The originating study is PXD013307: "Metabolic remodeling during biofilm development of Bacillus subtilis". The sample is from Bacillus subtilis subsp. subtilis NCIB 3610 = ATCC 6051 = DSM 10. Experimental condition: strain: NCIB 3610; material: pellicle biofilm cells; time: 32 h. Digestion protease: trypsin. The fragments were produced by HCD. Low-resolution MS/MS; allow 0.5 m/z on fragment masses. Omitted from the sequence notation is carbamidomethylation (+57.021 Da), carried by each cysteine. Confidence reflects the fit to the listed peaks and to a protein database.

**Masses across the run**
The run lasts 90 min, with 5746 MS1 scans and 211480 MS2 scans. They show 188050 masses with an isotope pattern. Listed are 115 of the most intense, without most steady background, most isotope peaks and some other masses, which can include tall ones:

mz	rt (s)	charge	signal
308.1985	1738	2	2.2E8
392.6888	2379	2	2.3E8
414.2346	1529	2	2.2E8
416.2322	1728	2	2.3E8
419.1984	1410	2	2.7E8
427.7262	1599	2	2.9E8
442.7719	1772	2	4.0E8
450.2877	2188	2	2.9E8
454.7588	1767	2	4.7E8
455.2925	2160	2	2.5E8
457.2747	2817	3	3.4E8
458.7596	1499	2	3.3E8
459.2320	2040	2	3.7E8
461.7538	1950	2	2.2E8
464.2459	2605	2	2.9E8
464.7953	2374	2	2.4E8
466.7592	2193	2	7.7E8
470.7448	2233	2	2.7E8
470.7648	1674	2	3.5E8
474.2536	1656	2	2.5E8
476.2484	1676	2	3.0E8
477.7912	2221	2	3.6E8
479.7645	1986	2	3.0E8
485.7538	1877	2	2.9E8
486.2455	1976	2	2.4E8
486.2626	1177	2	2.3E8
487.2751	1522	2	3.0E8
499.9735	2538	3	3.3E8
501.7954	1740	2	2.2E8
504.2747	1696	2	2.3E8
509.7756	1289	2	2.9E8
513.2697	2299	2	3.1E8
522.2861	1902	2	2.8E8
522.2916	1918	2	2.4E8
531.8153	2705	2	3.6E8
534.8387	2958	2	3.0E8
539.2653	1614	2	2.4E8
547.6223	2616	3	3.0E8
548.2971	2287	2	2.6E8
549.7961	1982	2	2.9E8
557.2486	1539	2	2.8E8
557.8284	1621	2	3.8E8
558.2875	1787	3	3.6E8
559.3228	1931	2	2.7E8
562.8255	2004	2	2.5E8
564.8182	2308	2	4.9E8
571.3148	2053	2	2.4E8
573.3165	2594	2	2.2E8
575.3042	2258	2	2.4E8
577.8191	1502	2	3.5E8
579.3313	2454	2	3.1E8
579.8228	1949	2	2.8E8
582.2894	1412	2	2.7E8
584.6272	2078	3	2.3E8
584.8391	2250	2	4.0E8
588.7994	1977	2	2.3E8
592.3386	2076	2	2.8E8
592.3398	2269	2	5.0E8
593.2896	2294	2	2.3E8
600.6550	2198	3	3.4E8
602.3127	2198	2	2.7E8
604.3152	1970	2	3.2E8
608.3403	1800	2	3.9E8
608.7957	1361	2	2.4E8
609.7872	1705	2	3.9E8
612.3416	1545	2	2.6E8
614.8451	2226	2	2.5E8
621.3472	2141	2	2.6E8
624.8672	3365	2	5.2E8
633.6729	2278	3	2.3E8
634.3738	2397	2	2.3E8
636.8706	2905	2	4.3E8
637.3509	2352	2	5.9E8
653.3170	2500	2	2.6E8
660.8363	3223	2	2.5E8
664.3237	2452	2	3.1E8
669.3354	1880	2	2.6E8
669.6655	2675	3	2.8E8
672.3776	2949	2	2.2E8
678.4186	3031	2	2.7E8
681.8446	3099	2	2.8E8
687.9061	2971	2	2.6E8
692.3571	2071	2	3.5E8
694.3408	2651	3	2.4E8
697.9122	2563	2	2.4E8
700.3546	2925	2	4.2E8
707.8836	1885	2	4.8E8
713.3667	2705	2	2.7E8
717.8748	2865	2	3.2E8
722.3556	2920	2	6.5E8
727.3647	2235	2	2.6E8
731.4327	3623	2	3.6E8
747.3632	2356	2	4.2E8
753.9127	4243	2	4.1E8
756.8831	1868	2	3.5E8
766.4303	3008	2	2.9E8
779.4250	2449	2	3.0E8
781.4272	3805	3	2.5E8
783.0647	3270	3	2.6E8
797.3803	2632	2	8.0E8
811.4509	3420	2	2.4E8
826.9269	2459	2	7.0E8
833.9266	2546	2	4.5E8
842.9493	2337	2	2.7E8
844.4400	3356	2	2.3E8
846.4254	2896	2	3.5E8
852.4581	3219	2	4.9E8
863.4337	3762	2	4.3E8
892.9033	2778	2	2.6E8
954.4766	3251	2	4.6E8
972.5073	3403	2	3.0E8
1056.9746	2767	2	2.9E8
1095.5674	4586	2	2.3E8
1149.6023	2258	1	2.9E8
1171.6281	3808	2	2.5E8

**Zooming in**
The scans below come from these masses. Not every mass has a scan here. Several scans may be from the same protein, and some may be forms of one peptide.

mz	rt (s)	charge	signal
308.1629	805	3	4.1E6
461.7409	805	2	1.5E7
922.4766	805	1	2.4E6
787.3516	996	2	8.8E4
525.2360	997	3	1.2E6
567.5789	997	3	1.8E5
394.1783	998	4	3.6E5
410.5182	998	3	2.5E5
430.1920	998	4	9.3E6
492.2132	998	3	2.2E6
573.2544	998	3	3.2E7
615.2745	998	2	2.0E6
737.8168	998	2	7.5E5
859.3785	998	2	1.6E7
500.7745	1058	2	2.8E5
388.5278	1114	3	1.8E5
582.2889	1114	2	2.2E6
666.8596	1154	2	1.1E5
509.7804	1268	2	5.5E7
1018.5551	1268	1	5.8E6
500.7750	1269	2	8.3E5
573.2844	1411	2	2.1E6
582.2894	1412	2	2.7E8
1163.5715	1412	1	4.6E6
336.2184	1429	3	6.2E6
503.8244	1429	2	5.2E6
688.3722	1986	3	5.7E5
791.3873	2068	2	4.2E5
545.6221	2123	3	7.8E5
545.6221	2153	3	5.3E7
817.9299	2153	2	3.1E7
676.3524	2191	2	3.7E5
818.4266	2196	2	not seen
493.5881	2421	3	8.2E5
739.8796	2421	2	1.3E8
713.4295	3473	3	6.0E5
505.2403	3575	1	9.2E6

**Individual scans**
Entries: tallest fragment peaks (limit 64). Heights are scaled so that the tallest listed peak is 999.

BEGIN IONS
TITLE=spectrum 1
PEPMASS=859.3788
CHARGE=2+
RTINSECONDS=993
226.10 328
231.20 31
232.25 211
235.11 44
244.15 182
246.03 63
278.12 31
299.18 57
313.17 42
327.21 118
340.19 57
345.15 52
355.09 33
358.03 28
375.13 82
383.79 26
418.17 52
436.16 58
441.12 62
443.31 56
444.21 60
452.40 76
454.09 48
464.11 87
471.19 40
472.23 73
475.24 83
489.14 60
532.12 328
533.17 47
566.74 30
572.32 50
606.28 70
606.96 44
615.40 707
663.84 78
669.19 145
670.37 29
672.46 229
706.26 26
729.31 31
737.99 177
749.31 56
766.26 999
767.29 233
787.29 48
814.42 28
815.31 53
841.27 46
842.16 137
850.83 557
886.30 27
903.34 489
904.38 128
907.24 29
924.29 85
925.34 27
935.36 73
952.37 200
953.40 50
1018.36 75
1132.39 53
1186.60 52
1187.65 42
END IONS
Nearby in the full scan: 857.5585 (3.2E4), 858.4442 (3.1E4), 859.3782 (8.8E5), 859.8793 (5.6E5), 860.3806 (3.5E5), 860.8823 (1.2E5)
Candidates: {"GSVMNPNDHPHGGGEGR": "secure"}
From: Large ribosomal subunit protein uL2 (rplB, P42919)
Peak annotations: 232.25 = y2 | 418.17 = y4 | 475.24 = y5 | 532.12 = y6 | 669.19 = y7 | 766.26 = y8 | 383.79 = y8++ | 903.34 = y9 | 1018.36 = y10 | 1132.39 = y11 | 566.74 = y11++ | 615.40 = y12++ | 672.46 = y13++ | 737.99 = y14++ | 244.15 = b3 | 375.13 = b4 | 489.14 = b5 | 815.31 = b8 | 952.37 = b9 | 1186.60 = b11 | 749.31 = y8-NH3 | 886.30 = y9-NH3 | 226.10 = b3-H2O | 471.19 = b5-H2O | 472.23 = b5-NH3 | 935.36 = b9-NH3 | 924.29 = a9 | 533.17 = y6 isotope | 670.37 = y7 isotope | 767.29 = y8 isotope | 904.38 = y9 isotope | 953.40 = b9 isotope | 1187.65 = b11 isotope

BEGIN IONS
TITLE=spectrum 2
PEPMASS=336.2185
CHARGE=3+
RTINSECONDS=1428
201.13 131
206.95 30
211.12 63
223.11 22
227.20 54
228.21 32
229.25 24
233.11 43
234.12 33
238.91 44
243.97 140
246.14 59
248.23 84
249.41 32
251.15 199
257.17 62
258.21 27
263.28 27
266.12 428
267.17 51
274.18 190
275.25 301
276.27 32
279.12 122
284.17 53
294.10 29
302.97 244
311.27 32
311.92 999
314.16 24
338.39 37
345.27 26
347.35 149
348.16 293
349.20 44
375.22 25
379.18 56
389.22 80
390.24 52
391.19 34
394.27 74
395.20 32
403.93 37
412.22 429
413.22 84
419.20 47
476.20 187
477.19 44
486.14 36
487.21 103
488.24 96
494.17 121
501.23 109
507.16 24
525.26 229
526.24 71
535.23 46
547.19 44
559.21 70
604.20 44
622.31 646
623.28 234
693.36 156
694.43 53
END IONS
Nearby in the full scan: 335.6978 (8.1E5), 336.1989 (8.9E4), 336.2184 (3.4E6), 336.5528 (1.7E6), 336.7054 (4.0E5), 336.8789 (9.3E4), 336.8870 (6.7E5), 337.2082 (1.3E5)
Candidates: {"SLLAPLHKK": "secure"}
From: Large ribosomal subunit protein uL2 (rplB, P42919)
Peak annotations: 275.25 = y2 | 412.22 = y3 | 525.26 = y4 | 622.31 = y5 | 311.92 = y5++ | 693.36 = y6 | 347.35 = y6++ | 201.13 = b2 | 314.16 = b3 | 257.17 = y2-H2O | 413.22 = y3 isotope | 526.24 = y4 isotope | 623.28 = y5 isotope | 694.43 = y6 isotope

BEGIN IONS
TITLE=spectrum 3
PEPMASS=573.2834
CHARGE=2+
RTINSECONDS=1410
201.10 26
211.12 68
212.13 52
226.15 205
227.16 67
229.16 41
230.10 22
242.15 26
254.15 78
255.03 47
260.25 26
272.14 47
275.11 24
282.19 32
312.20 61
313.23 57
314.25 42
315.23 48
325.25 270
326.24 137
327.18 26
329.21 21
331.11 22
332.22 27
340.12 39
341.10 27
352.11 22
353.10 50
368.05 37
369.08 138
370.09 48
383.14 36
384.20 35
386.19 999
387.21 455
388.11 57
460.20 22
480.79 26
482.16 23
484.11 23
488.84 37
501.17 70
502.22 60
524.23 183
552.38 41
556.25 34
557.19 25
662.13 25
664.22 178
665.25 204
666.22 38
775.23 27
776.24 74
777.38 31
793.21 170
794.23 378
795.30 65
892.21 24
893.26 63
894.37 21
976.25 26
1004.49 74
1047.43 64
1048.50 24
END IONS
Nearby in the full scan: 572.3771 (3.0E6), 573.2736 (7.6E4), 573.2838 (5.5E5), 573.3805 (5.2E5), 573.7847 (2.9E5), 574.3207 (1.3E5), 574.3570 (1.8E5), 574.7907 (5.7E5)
Candidates: {"VAT[Dehydrated]VEYDPNR": "favoured"}
From: Large ribosomal subunit protein uL2 (rplB, P42919), if the peptide is right
Peak annotations: 386.19 = y3 | 501.17 = y4 | 664.22 = y5 | 793.21 = y6 | 524.23 = y9++ | 254.15 = b3 | 353.10 = b4 | 482.16 = b5 | 272.14 = y2-NH3 | 369.08 = y3-NH3 | 484.11 = y4-NH3 | 775.23 = y6-H2O | 776.24 = y6-NH3 | 226.15 = a3 | 325.25 = a4 | 370.09 = y3-NH3 isotope | 777.38 = y6-NH3 isotope

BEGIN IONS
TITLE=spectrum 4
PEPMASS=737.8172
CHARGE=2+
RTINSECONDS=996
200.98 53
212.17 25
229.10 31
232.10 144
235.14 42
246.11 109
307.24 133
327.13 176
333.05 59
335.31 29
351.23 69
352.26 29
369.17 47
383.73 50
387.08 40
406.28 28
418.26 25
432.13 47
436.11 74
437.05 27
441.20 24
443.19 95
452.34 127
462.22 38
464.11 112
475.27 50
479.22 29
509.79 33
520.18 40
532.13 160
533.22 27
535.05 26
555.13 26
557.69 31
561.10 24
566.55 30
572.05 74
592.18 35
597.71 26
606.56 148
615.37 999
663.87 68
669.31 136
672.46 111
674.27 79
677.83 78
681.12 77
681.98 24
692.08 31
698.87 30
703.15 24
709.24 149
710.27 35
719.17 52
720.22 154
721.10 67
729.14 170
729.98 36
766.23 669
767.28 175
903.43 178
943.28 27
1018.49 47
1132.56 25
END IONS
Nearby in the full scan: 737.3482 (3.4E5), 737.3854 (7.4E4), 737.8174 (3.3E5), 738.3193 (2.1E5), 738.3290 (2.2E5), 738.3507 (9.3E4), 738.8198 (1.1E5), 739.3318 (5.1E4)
Against scan 1, this peptide measures about 243.12 Da lighter. The two peak together, so the shorter may have broken off the longer in the ion source. Recurring here: scan 1's y7, y8, y8++, y9, y10, y11, y12++ and y13++. Shifted by that mass: that scan's b5 to 246.11 (b2 here), b9 to 709.24 (b6 here), b11 to 943.28 (b8 here).
Candidates: {"MNPNDHPHGGGEGR": "secure"}
From: Large ribosomal subunit protein uL2 (rplB, P42919)
Peak annotations: 232.10 = y2 | 418.26 = y4 | 475.27 = y5 | 532.13 = y6 | 669.31 = y7 | 766.23 = y8 | 383.73 = y8++ | 903.43 = y9 | 452.34 = y9++ | 1018.49 = y10 | 509.79 = y10++ | 1132.56 = y11 | 615.37 = y12++ | 672.46 = y13++ | 246.11 = b2 | 709.24 = b6 | 943.28 = b8 | 443.19 = y9-H2O++ | 229.10 = b2-NH3 | 555.13 = b5-NH3 | 533.22 = y6 isotope | 710.27 = b6 isotope | 767.28 = y8 isotope

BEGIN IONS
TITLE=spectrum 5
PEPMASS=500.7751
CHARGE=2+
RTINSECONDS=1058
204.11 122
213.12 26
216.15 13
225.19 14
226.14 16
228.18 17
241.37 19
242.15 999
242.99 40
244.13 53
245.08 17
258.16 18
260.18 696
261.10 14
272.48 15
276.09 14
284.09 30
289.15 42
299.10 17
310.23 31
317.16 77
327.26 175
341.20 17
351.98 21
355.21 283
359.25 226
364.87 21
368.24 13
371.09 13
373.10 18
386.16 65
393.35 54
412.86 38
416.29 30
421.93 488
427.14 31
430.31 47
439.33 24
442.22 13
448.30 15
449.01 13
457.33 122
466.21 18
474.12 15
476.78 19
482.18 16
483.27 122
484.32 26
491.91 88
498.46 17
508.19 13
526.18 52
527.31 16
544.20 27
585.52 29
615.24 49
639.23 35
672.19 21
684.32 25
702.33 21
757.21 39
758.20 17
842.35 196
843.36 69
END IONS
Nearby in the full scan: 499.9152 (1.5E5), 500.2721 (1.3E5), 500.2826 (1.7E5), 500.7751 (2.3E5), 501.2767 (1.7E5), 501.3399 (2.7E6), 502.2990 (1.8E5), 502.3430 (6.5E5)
Candidates: no reliable match

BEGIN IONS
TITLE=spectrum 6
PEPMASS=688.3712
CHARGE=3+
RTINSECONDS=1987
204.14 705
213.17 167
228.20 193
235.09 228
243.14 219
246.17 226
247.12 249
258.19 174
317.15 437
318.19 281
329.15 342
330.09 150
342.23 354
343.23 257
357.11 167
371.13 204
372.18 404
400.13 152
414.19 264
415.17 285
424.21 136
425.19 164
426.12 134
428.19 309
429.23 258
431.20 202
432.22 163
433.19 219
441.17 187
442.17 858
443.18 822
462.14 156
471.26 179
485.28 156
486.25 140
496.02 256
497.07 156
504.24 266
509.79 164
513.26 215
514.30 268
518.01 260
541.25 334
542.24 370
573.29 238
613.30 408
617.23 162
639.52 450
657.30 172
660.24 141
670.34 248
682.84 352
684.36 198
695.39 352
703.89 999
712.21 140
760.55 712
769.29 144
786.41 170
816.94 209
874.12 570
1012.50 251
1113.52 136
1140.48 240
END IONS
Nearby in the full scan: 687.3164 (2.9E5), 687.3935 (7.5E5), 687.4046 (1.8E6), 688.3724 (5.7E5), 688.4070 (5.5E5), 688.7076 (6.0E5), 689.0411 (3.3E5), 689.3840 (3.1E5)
Candidates: {"RASIGQVGNEQHELINIGK": "secure"}
From: Large ribosomal subunit protein uL2 (rplB, P42919)
Peak annotations: 204.14 = y2 | 317.15 = y3 | 431.20 = y4 | 657.30 = y6 | 329.15 = y6++ | 786.41 = y7 | 228.20 = b2 | 428.19 = b4 | 485.28 = b5 | 243.14 = b5++ | 613.30 = b6 | 712.21 = b7 | 769.29 = b8 | 442.17 = b9++ | 1012.50 = b10 | 1140.48 = b11 | 639.52 = b12++ | 703.89 = b13++ | 760.55 = b14++ | 816.94 = b15++ | 874.12 = b16++ | 414.19 = y4-NH3

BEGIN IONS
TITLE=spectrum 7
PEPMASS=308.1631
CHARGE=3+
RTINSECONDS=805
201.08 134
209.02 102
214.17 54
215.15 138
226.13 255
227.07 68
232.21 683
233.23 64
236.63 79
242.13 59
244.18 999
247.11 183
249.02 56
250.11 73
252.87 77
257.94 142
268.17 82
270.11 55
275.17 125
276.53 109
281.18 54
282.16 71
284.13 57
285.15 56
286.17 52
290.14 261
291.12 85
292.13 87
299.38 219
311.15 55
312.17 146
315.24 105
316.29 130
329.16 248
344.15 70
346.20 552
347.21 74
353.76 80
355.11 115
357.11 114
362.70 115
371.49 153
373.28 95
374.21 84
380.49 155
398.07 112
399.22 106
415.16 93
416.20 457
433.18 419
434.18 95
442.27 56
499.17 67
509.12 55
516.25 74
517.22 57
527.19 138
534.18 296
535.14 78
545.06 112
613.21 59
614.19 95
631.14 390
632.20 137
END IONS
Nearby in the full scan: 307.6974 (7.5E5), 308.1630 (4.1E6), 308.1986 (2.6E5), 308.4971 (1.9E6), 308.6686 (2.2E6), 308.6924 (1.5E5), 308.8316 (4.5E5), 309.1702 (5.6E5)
Candidates: {"YKPTSNGR": "secure"}
From: Large ribosomal subunit protein uL2 (rplB, P42919)
Peak annotations: 232.21 = y2 | 346.20 = y3 | 433.18 = y4 | 534.18 = y5 | 631.14 = y6 | 316.29 = y6++ | 292.13 = b2 | 329.16 = y3-NH3 | 516.25 = y5-H2O | 434.18 = y4 isotope | 535.14 = y5 isotope | 632.20 = y6 isotope

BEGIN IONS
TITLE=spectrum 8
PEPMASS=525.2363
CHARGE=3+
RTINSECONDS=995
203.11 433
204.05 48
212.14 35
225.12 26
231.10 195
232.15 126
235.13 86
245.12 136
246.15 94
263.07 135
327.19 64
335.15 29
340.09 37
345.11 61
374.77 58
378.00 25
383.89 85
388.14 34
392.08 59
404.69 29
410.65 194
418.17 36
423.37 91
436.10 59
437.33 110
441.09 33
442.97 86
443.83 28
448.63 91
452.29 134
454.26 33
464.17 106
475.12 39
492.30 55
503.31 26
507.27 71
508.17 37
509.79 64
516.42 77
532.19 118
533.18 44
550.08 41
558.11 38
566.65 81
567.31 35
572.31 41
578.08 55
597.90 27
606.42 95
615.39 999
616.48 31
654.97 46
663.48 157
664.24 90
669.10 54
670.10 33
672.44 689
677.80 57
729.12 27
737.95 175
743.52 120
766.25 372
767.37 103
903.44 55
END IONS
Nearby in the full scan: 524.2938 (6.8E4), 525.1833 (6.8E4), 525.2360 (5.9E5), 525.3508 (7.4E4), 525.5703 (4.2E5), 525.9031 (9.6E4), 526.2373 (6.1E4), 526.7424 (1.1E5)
Compared with scan 4, the neutral mass is about 99.07 Da heavier. The two peak together, so the shorter may have broken off the longer in the ion source. The peaks in common include scan 4's y6, y8, y8++, y9, y9++, y10++, y12++ and y13++. Moved by the same mass: scan 4's b2 to 345.11 (b3 here).
Candidates: {"VMNPNDHPHGGGEGR": "secure"}
From: Large ribosomal subunit protein uL2 (rplB, P42919)
Peak annotations: 418.17 = y4 | 475.12 = y5 | 532.19 = y6 | 335.15 = y7++ | 766.25 = y8 | 383.89 = y8++ | 903.44 = y9 | 452.29 = y9++ | 509.79 = y10++ | 566.65 = y11++ | 615.39 = y12++ | 410.65 = y12+++ | 672.44 = y13++ | 737.95 = y14++ | 231.10 = b2 | 345.11 = b3 | 606.42 = y12-H2O++ | 203.11 = a2 | 448.63 = y13+++ or b13+++ | 533.18 = y6 isotope | 767.37 = y8 isotope

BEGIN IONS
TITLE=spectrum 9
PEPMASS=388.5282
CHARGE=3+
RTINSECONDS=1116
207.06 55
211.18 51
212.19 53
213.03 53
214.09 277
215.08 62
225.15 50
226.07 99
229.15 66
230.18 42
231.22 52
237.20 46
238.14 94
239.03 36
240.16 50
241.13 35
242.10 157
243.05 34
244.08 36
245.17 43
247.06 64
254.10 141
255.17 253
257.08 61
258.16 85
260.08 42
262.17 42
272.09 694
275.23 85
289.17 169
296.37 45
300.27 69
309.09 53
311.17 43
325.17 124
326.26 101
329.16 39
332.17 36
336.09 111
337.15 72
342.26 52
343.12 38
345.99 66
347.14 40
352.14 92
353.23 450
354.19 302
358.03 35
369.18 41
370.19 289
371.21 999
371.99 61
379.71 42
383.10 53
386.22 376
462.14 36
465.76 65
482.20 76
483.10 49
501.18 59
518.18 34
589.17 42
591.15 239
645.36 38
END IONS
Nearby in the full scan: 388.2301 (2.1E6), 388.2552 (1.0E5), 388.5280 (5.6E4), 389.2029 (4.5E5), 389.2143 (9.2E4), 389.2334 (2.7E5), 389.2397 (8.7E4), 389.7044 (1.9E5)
Candidates: {"VATVEYDPNR": "secure"}
From: Large ribosomal subunit protein uL2 (rplB, P42919)
Peak annotations: 289.17 = y2 | 386.22 = y3 | 501.18 = y4 | 272.09 = b3 | 371.21 = b4 | 254.10 = b3-H2O | 353.23 = b4-H2O

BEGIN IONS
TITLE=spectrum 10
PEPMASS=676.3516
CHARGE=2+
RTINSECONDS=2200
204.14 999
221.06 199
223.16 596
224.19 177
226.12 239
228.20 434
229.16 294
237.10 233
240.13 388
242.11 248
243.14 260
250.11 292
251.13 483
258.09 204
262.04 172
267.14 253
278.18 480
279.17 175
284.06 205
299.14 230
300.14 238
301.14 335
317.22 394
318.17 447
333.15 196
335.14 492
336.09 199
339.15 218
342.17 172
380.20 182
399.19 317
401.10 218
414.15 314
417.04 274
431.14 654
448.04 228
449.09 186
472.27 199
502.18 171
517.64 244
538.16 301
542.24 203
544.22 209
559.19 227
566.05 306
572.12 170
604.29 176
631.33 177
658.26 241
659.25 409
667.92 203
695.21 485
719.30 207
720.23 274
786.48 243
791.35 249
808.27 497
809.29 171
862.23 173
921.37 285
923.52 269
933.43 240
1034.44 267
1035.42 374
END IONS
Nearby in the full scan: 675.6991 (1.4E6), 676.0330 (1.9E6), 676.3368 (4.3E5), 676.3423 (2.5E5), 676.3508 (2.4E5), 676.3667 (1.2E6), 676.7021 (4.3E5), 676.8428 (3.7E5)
Compared with scan 6, this peptide measures about 711.40 Da lighter. Shared peaks include that scan's y2, y3, y4 and y7. Moved by the same mass: scan 6's b10 to 301.14 (b3 here).
Candidates: {"GNEQHELINIGK": "secure"}
From: Large ribosomal subunit protein uL2 (rplB, P42919)
Peak annotations: 204.14 = y2 | 317.22 = y3 | 431.14 = y4 | 544.22 = y5 | 786.48 = y7 | 923.52 = y8 | 301.14 = b3 | 566.05 = b5 | 695.21 = b6 | 808.27 = b7 | 921.37 = b8 | 1035.42 = b9 | 299.14 = y3-H2O | 300.14 = y3-NH3 | 284.06 = b3-NH3 | 791.35 = b7-NH3 | 401.10 = a4 | 809.29 = b7 isotope

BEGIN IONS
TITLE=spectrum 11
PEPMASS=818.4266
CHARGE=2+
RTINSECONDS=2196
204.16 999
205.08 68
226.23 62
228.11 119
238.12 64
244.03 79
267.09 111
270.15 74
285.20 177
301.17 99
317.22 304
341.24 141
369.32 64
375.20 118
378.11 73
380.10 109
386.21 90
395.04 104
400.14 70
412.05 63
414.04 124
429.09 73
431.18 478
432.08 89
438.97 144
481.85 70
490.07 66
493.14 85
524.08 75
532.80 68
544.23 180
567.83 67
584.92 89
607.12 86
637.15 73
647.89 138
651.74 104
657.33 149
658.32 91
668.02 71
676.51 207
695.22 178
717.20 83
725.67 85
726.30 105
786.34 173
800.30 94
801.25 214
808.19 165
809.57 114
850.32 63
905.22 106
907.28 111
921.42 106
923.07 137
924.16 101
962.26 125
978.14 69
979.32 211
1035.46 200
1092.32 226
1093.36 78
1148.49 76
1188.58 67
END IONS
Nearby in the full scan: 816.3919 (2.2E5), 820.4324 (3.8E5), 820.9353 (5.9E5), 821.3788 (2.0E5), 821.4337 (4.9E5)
Relative to scan 10, this peptide measures about 284.15 Da heavier. Shared peaks include scan 10's y2, y3, y4, y5 and y7. Shifted by that mass: scan 10's b3 to 584.92 (b6 here), b5 to 850.32 (b8 here), b6 to 979.32 (b9 here), b7 to 1092.32 (b10 here).
Candidates: {"GQVGNEQHELINIGK": "secure"}
From: Large ribosomal subunit protein uL2 (rplB, P42919)
Peak annotations: 204.16 = y2 | 317.22 = y3 | 431.18 = y4 | 544.23 = y5 | 657.33 = y6 | 786.34 = y7 | 647.89 = y11++ | 676.51 = y12++ | 285.20 = b3 | 584.92 = b6 | 850.32 = b8 | 979.32 = b9 | 490.07 = b9++ | 1092.32 = b10 | 267.09 = b3-H2O | 438.97 = b5-NH3 | 695.22 = b7-H2O | 962.26 = b9-NH3 | 1188.58 = b11-NH3 | 809.57 = parent-H2O++ | 432.08 = y4 isotope | 1093.36 = b10 isotope

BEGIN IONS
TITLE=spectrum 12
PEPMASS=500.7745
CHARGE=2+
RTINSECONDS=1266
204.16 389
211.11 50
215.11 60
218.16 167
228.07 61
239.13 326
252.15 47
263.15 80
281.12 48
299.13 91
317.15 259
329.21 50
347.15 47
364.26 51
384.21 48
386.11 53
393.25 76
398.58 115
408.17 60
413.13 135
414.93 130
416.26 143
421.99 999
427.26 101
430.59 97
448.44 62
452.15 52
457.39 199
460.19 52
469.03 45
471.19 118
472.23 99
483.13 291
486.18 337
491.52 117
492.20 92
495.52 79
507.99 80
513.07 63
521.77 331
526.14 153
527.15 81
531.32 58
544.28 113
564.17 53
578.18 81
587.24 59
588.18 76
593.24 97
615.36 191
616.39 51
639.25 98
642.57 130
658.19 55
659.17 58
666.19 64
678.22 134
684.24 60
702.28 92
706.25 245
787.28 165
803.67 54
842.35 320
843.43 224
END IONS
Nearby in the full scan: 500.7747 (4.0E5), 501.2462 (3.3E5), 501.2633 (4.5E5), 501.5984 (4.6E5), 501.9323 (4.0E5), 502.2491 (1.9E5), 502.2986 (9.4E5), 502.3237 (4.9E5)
Candidates: not identified

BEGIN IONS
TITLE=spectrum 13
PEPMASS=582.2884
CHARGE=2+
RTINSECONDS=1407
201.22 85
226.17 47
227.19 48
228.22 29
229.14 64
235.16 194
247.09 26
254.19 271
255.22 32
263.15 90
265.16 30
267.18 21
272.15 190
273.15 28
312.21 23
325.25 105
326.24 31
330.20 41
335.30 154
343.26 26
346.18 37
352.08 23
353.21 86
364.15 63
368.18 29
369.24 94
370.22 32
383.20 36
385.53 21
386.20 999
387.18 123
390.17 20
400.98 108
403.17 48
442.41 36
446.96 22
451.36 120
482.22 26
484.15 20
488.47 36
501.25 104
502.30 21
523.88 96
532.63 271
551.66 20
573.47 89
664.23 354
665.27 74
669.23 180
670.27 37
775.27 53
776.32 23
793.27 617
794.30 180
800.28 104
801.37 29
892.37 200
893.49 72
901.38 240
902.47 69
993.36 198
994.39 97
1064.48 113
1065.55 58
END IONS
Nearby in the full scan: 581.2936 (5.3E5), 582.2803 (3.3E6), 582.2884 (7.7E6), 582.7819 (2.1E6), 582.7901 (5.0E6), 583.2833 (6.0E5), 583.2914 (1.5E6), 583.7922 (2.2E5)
Same neutral mass as scan 9, in a different charge state, but 5 min later. Recurring here: that scan's b3, y3 and y4.
Candidates: {"VATVEYDPNR": "secure"}
From: Large ribosomal subunit protein uL2 (rplB, P42919)
Peak annotations: 386.20 = y3 | 501.25 = y4 | 664.23 = y5 | 793.27 = y6 | 892.37 = y7 | 993.36 = y8 | 1064.48 = y9 | 532.63 = y9++ | 272.15 = b3 | 368.18 = y3-H2O | 369.24 = y3-NH3 | 484.15 = y4-NH3 | 775.27 = y6-H2O | 523.88 = y9-H2O++ | 254.19 = b3-H2O | 353.21 = b4-H2O | 482.22 = b5-H2O | 343.26 = a4 | 573.47 = parent-H2O++ | 370.22 = y3-NH3 isotope | 387.18 = y3 isotope | 502.30 = y4 isotope | 665.27 = y5 isotope | 794.30 = y6 isotope | 893.49 = y7 isotope | 994.39 = y8 isotope | 1065.55 = y9 isotope

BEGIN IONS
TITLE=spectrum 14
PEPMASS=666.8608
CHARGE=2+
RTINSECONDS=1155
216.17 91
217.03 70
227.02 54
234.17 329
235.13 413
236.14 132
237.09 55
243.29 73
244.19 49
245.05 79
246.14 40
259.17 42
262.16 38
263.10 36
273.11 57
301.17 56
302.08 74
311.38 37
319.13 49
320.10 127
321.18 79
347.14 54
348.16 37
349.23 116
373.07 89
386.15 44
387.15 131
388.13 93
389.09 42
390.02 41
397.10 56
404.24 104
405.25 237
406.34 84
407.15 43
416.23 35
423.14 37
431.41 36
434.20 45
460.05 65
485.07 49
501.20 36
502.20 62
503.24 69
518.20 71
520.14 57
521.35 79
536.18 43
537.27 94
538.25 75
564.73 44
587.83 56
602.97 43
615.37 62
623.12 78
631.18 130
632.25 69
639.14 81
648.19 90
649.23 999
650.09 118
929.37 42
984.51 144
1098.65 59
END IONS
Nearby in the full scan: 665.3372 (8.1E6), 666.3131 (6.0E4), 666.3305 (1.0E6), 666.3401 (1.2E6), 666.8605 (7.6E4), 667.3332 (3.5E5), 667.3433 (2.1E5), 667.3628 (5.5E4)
Candidates: {"SAGTSAQVLGKEGK": "probable"}
From: Large ribosomal subunit protein uL2 (rplB, P42919)
Peak annotations: 518.20 = y5 | 631.18 = y6 | 216.17 = b3 | 404.24 = b5 | 386.15 = b5-H2O | 632.25 = y6 isotope

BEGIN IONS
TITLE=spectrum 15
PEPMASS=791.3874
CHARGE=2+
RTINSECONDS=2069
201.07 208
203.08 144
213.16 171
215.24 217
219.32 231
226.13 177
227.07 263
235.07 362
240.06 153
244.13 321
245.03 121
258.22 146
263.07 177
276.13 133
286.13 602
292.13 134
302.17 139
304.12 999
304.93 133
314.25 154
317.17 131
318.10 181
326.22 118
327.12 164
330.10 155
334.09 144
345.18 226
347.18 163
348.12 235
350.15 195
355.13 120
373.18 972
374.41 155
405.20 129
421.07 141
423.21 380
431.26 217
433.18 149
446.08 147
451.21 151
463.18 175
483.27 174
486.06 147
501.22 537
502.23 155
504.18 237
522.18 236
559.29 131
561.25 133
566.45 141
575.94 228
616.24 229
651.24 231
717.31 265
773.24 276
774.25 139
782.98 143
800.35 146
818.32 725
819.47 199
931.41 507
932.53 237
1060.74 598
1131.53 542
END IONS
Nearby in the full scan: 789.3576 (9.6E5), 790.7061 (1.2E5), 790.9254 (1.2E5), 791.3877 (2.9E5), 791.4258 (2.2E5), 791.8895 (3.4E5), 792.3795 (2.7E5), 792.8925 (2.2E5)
Candidates: {"TSDFAEITTDKPEK": "secure"}
From: Large ribosomal subunit protein uL2 (rplB, P42919)
Peak annotations: 276.13 = y2 | 373.18 = y3 | 501.22 = y4 | 616.24 = y5 | 717.31 = y6 | 818.32 = y7 | 931.41 = y8 | 1060.74 = y9 | 1131.53 = y10 | 566.45 = y10++ | 304.12 = b3 | 451.21 = b4 | 522.18 = b5 | 651.24 = b6 | 355.13 = y3-H2O | 483.27 = y4-H2O | 800.35 = y7-H2O | 286.13 = b3-H2O | 433.18 = b4-H2O | 504.18 = b5-H2O | 423.21 = a4 | 502.23 = y4 isotope | 819.47 = y7 isotope | 932.53 = y8 isotope

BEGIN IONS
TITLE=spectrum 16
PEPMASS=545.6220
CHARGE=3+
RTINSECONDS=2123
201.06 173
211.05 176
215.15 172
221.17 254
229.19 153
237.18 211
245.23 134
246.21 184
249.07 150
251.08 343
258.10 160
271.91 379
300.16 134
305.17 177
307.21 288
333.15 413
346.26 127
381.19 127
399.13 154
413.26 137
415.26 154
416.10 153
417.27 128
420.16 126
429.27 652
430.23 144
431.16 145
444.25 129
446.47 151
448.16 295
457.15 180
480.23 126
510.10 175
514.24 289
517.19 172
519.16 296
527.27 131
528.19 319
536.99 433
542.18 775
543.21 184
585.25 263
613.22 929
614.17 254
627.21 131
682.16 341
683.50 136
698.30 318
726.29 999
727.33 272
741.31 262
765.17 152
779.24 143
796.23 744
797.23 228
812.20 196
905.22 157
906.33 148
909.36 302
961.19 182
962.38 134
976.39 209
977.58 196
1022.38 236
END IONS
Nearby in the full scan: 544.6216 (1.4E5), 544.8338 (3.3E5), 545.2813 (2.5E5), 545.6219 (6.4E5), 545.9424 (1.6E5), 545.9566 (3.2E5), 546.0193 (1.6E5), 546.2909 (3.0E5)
Candidates: {"RSANIALINYADGEK": "secure"}
From: Large ribosomal subunit protein uL2 (rplB, P42919)
Peak annotations: 333.15 = y3 | 448.16 = y4 | 519.16 = y5 | 682.16 = y6 | 796.23 = y7 | 909.36 = y8 | 1022.38 = y9 | 215.15 = b4++ | 542.18 = b5 | 271.91 = b5++ | 613.22 = b6 | 307.21 = b6++ | 726.29 = b7 | 420.16 = b8++ | 779.24 = y7-NH3 | 514.24 = a5 | 585.25 = a6 or b11-H2O++ | 543.21 = b5 isotope | 614.17 = b6 isotope | 727.33 = b7 isotope | 797.23 = y7 isotope

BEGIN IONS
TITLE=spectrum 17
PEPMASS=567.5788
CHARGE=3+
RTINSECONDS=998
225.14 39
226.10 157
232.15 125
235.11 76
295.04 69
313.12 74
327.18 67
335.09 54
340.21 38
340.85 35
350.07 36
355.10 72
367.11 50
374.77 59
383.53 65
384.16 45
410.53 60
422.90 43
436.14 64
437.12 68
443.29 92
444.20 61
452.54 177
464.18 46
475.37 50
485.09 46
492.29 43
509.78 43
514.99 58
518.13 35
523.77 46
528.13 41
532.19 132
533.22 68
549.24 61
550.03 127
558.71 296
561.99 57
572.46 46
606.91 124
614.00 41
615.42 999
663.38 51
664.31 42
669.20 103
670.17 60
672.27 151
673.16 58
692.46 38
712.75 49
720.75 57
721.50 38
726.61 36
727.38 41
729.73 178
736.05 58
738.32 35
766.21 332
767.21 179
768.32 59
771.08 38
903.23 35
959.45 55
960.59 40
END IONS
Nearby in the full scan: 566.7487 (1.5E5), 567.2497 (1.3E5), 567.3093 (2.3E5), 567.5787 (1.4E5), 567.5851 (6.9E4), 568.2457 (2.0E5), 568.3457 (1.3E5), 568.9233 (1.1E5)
Candidates: not identified

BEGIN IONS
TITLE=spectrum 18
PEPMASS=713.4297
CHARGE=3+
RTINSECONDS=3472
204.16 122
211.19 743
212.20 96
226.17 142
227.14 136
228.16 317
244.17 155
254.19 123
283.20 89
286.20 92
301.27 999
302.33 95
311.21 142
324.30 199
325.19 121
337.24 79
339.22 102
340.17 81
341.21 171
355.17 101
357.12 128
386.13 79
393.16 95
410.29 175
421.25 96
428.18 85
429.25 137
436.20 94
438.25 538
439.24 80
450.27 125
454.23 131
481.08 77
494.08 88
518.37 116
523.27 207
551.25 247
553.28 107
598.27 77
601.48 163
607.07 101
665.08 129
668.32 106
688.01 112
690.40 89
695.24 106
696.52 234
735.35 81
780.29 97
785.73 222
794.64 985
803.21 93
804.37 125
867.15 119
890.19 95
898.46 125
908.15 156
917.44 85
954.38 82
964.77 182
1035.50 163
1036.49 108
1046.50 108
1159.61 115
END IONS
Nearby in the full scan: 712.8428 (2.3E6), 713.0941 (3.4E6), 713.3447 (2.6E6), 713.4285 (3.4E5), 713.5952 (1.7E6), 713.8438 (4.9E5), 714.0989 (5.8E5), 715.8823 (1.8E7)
Candidates: {"PLINIPVGTVVHNIELKPGK": "secure"}
From: Large ribosomal subunit protein uL2 (rplB, P42919)
Peak annotations: 204.16 = y2 | 301.27 = y3 | 429.25 = y4 | 898.46 = y8 | 1035.50 = y9 | 518.37 = y9++ | 696.52 = y13++ | 794.64 = y15++ | 908.15 = y17++ | 964.77 = y18++ | 211.19 = b2 | 324.30 = b3 | 438.25 = b4 | 551.25 = b5 | 804.37 = b8 | 283.20 = y3-H2O | 421.25 = b4-NH3 | 439.24 = b4 isotope | 1036.49 = y9 isotope

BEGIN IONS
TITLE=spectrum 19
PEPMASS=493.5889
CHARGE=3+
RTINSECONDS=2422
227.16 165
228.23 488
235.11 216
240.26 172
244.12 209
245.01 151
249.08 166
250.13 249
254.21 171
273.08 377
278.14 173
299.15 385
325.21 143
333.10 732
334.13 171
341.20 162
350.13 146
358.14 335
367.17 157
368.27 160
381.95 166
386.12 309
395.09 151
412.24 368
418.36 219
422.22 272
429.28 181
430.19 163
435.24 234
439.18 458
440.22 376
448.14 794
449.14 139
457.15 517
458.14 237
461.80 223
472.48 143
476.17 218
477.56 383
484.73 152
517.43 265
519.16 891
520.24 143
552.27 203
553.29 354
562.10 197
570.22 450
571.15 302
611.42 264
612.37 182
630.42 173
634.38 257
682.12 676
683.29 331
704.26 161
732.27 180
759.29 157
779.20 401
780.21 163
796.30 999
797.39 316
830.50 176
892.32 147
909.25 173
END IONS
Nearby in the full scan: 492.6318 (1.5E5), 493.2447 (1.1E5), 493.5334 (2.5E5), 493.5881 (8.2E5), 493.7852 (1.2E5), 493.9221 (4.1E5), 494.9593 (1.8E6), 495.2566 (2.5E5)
Against scan 16, this peptide measures about 156.10 Da lighter. Shared peaks include scan 16's y3, y4, y5, y6 and y7. Shifted by that mass: scan 16's b5 to 386.12 (b4 here), b6 to 457.15 (b5 here), b7 to 570.22 (b6 here).
Candidates: {"SANIALINYADGEK": "secure"}
From: Large ribosomal subunit protein uL2 (rplB, P42919)
Peak annotations: 333.10 = y3 | 448.14 = y4 | 519.16 = y5 | 682.12 = y6 | 796.30 = y7 | 273.08 = b3 | 386.12 = b4 | 457.15 = b5 | 570.22 = b6 | 892.32 = y8-NH3 | 439.18 = b5-H2O | 552.27 = b6-H2O | 449.14 = y4 isotope | 520.24 = y5 isotope

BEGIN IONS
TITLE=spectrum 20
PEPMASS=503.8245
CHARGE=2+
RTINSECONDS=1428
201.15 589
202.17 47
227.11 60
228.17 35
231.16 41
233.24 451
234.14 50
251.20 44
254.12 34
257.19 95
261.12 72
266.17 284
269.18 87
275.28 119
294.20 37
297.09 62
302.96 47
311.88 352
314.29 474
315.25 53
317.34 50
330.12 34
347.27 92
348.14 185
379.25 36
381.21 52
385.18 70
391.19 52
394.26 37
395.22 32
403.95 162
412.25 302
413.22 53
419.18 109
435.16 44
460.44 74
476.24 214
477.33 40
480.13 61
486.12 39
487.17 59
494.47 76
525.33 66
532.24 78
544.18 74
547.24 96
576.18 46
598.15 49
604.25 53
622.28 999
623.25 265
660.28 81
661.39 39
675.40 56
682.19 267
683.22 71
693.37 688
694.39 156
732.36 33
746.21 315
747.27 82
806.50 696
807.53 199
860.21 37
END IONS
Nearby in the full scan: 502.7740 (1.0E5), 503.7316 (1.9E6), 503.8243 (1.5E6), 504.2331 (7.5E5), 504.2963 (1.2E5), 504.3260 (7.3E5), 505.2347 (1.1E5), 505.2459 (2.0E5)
Same neutral mass as scan 2, in a different charge state and at about the same time. Shared peaks include that scan's b3, y2, y3, y4, y5, y5++, y6 and y6++.
Candidates: {"SLLAPLHKK": "secure"}
From: Large ribosomal subunit protein uL2 (rplB, P42919)
Peak annotations: 275.28 = y2 | 412.25 = y3 | 525.33 = y4 | 622.28 = y5 | 311.88 = y5++ | 693.37 = y6 | 347.27 = y6++ | 806.50 = y7 | 403.95 = y7++ | 201.15 = b2 | 314.29 = b3 | 385.18 = b4 | 732.36 = b7 | 257.19 = y2-H2O | 394.26 = y3-H2O | 413.22 = y3 isotope | 623.25 = y5 isotope | 694.39 = y6 isotope | 807.53 = y7 isotope

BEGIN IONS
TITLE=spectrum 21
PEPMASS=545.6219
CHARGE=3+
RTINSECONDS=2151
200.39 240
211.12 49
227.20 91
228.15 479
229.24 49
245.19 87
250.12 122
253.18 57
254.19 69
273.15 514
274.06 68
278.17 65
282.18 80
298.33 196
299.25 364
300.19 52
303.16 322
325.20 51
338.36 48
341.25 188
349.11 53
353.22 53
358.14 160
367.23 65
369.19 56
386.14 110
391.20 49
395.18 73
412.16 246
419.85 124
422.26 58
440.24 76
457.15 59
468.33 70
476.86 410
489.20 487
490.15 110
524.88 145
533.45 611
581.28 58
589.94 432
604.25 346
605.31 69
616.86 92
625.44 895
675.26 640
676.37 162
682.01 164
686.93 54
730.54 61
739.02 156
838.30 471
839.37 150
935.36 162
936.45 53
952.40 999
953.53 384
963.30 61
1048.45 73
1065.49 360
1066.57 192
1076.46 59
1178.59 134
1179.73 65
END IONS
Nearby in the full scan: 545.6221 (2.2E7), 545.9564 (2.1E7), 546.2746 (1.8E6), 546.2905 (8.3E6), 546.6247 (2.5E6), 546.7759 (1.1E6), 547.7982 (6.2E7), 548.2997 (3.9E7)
Relative to scan 19, this peptide measures about 156.10 Da heavier. The peaks in common include that scan's b3, b4 and b5. Moved by the same mass: scan 19's y3 to 489.20 (y4 here), y4 to 604.25 (y5 here), y5 to 675.26 (y6 here), y6 to 838.30 (y7 here), y7 to 952.40 (y8 here).
Candidates: {"SANIALINYADGEKR": "secure"}
From: Large ribosomal subunit protein uL2 (rplB, P42919)
Peak annotations: 303.16 = y2 | 489.20 = y4 | 604.25 = y5 | 675.26 = y6 | 338.36 = y6++ | 838.30 = y7 | 419.85 = y7++ | 952.40 = y8 | 476.86 = y8++ | 1065.49 = y9 | 533.45 = y9++ | 1178.59 = y10 | 589.94 = y10++ | 625.44 = y11++ | 682.01 = y12++ | 739.02 = y13++ | 273.15 = b3 | 386.14 = b4 | 457.15 = b5 | 935.36 = y8-NH3 | 1048.45 = y9-NH3 | 369.19 = b4-NH3 | 440.24 = b5-NH3 | 358.14 = a4 | 245.19 = y4++ or a3 | 490.15 = y4 isotope | 605.31 = y5 isotope | 676.37 = y6 isotope | 839.37 = y7 isotope | 936.45 = y8-NH3 isotope | 953.53 = y8 isotope | 1066.57 = y9 isotope | 1179.73 = y10 isotope

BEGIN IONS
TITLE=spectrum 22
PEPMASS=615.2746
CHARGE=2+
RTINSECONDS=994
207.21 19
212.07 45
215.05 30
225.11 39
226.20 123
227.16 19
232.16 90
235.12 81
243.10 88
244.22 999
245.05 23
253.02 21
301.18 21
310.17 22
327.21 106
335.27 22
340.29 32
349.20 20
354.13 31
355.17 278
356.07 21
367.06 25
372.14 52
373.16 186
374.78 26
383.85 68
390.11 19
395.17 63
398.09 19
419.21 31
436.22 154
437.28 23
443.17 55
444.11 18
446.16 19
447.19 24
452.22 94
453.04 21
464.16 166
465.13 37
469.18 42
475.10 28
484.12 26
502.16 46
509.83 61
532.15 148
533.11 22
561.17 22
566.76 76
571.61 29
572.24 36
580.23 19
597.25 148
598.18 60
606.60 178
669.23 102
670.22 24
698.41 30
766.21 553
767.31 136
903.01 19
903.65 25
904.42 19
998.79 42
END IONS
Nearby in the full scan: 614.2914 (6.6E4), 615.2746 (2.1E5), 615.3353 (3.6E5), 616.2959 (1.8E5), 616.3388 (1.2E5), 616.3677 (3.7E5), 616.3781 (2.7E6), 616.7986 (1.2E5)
Compared with scan 4, the neutral mass is about 245.09 Da lighter. The two peak together, so the shorter may have broken off the longer in the ion source. The peaks in common include that scan's y2, y5, y6, y7, y8, y9++ and y10++. Moved by the same mass: that scan's b6 to 464.16 (b4 here), b8 to 698.41 (b6 here).
Candidates: {"PNDHPHGGGEGR": "secure"}
From: Large ribosomal subunit protein uL2 (rplB, P42919)
Peak annotations: 232.16 = y2 | 475.10 = y5 | 532.15 = y6 | 669.23 = y7 | 335.27 = y7++ | 766.21 = y8 | 452.22 = y9++ | 509.83 = y10++ | 566.76 = y11++ | 212.07 = b2 | 327.21 = b3 | 464.16 = b4 | 561.17 = b5 | 698.41 = b6 | 215.05 = y2-NH3 | 310.17 = b3-NH3 | 446.16 = b4-H2O | 447.19 = b4-NH3 | 436.22 = a4 | 465.13 = b4 isotope | 767.31 = y8 isotope

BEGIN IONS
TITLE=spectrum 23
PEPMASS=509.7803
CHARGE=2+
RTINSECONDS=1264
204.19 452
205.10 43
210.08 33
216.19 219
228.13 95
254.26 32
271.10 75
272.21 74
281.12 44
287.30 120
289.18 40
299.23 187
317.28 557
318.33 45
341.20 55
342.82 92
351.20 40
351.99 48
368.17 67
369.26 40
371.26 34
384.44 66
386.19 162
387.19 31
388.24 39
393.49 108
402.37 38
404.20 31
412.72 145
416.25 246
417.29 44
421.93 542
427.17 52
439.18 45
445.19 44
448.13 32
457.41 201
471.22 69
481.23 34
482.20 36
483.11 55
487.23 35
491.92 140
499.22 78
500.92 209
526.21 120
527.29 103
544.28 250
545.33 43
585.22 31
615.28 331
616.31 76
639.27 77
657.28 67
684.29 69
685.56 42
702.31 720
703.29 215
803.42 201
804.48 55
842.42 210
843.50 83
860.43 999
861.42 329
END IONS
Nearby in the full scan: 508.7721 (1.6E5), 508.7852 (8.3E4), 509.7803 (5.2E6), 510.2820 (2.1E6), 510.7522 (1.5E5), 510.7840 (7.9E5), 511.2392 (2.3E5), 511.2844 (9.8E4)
Against scan 14, the neutral mass is about 314.16 Da lighter. The peaks in common include scan 14's b3 and b5. Shifted by that mass: scan 14's y5 to 204.19 (y2 here), y6 to 317.28 (y3 here).
Candidates: {"SAGTSAQVLGK": "secure"}
From: Large ribosomal subunit protein uL2 (rplB, P42919)
Peak annotations: 204.19 = y2 | 317.28 = y3 | 416.25 = y4 | 544.28 = y5 | 615.28 = y6 | 803.42 = y8 | 860.43 = y9 | 216.19 = b3 | 404.20 = b5 | 342.82 = y7-H2O++ | 842.42 = y9-H2O | 421.93 = y9-H2O++ | 386.19 = b5-H2O | 585.22 = b7-H2O | 289.18 = a4 | 299.23 = b4-H2O or y3-H2O | 457.41 = y10-H2O++ or b6-H2O | 702.31 = y7 or b8 | 500.92 = parent-H2O++ | 387.19 = b5-H2O isotope | 417.29 = y4 isotope | 545.33 = y5 isotope | 616.31 = y6 isotope | 804.48 = y8 isotope | 843.50 = y9-H2O isotope | 861.42 = y9 isotope

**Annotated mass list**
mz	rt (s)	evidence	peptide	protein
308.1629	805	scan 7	YKPTSNGR	rplB
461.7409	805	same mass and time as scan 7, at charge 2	YKPTSNGR	rplB
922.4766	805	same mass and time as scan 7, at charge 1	YKPTSNGR	rplB
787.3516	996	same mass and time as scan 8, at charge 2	VMNPNDHPHGGGEGR	rplB
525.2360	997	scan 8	VMNPNDHPHGGGEGR	rplB
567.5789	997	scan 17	not assigned	-
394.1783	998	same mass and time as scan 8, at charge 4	VMNPNDHPHGGGEGR	rplB
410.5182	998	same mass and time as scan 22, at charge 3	PNDHPHGGGEGR	rplB
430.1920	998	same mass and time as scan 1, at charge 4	GSVMNPNDHPHGGGEGR	rplB
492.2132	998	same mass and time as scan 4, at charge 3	MNPNDHPHGGGEGR	rplB
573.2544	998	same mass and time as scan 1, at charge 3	GSVMNPNDHPHGGGEGR	rplB
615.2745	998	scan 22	PNDHPHGGGEGR	rplB
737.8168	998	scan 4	MNPNDHPHGGGEGR	rplB
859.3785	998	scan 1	GSVMNPNDHPHGGGEGR	rplB
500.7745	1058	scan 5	not assigned	-
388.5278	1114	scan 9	VATVEYDPNR	rplB
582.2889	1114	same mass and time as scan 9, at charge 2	VATVEYDPNR	rplB
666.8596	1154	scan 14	SAGTSAQVLGKEGK	rplB
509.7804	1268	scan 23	SAGTSAQVLGK	rplB
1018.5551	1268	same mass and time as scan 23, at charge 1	SAGTSAQVLGK	rplB
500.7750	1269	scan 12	not assigned	-
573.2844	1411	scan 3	VAT[Dehydrated]VEYDPNR (uncertain)	rplB, if the peptide is right
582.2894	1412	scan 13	VATVEYDPNR	rplB
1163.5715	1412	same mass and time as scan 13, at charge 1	VATVEYDPNR	rplB
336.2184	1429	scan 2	SLLAPLHKK	rplB
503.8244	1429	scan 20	SLLAPLHKK	rplB
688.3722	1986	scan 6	RASIGQVGNEQHELINIGK	rplB
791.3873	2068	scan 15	TSDFAEITTDKPEK	rplB
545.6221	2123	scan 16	RSANIALINYADGEK	rplB
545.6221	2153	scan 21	SANIALINYADGEKR	rplB
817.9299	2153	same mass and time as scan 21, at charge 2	SANIALINYADGEKR	rplB
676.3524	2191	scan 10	GNEQHELINIGK	rplB
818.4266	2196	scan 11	GQVGNEQHELINIGK	rplB
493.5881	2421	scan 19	SANIALINYADGEK	rplB
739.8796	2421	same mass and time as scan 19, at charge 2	SANIALINYADGEK	rplB
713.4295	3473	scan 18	PLINIPVGTVVHNIELKPGK	rplB
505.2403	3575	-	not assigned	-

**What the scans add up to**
- Scans 1, 2, 4, 6, 7, 8, 9, 10, 11, 13, 14, 15, 16, 18, 19, 20, 21, 22 and 23: 17 peptides of Large ribosomal subunit protein uL2 (rplB, P42919). These scans cover residues 6-13, 18-40, 78-102, 131-150, 157-170, 189-207 and 222-238 of its 277 residues. Scan 3 may belong here too.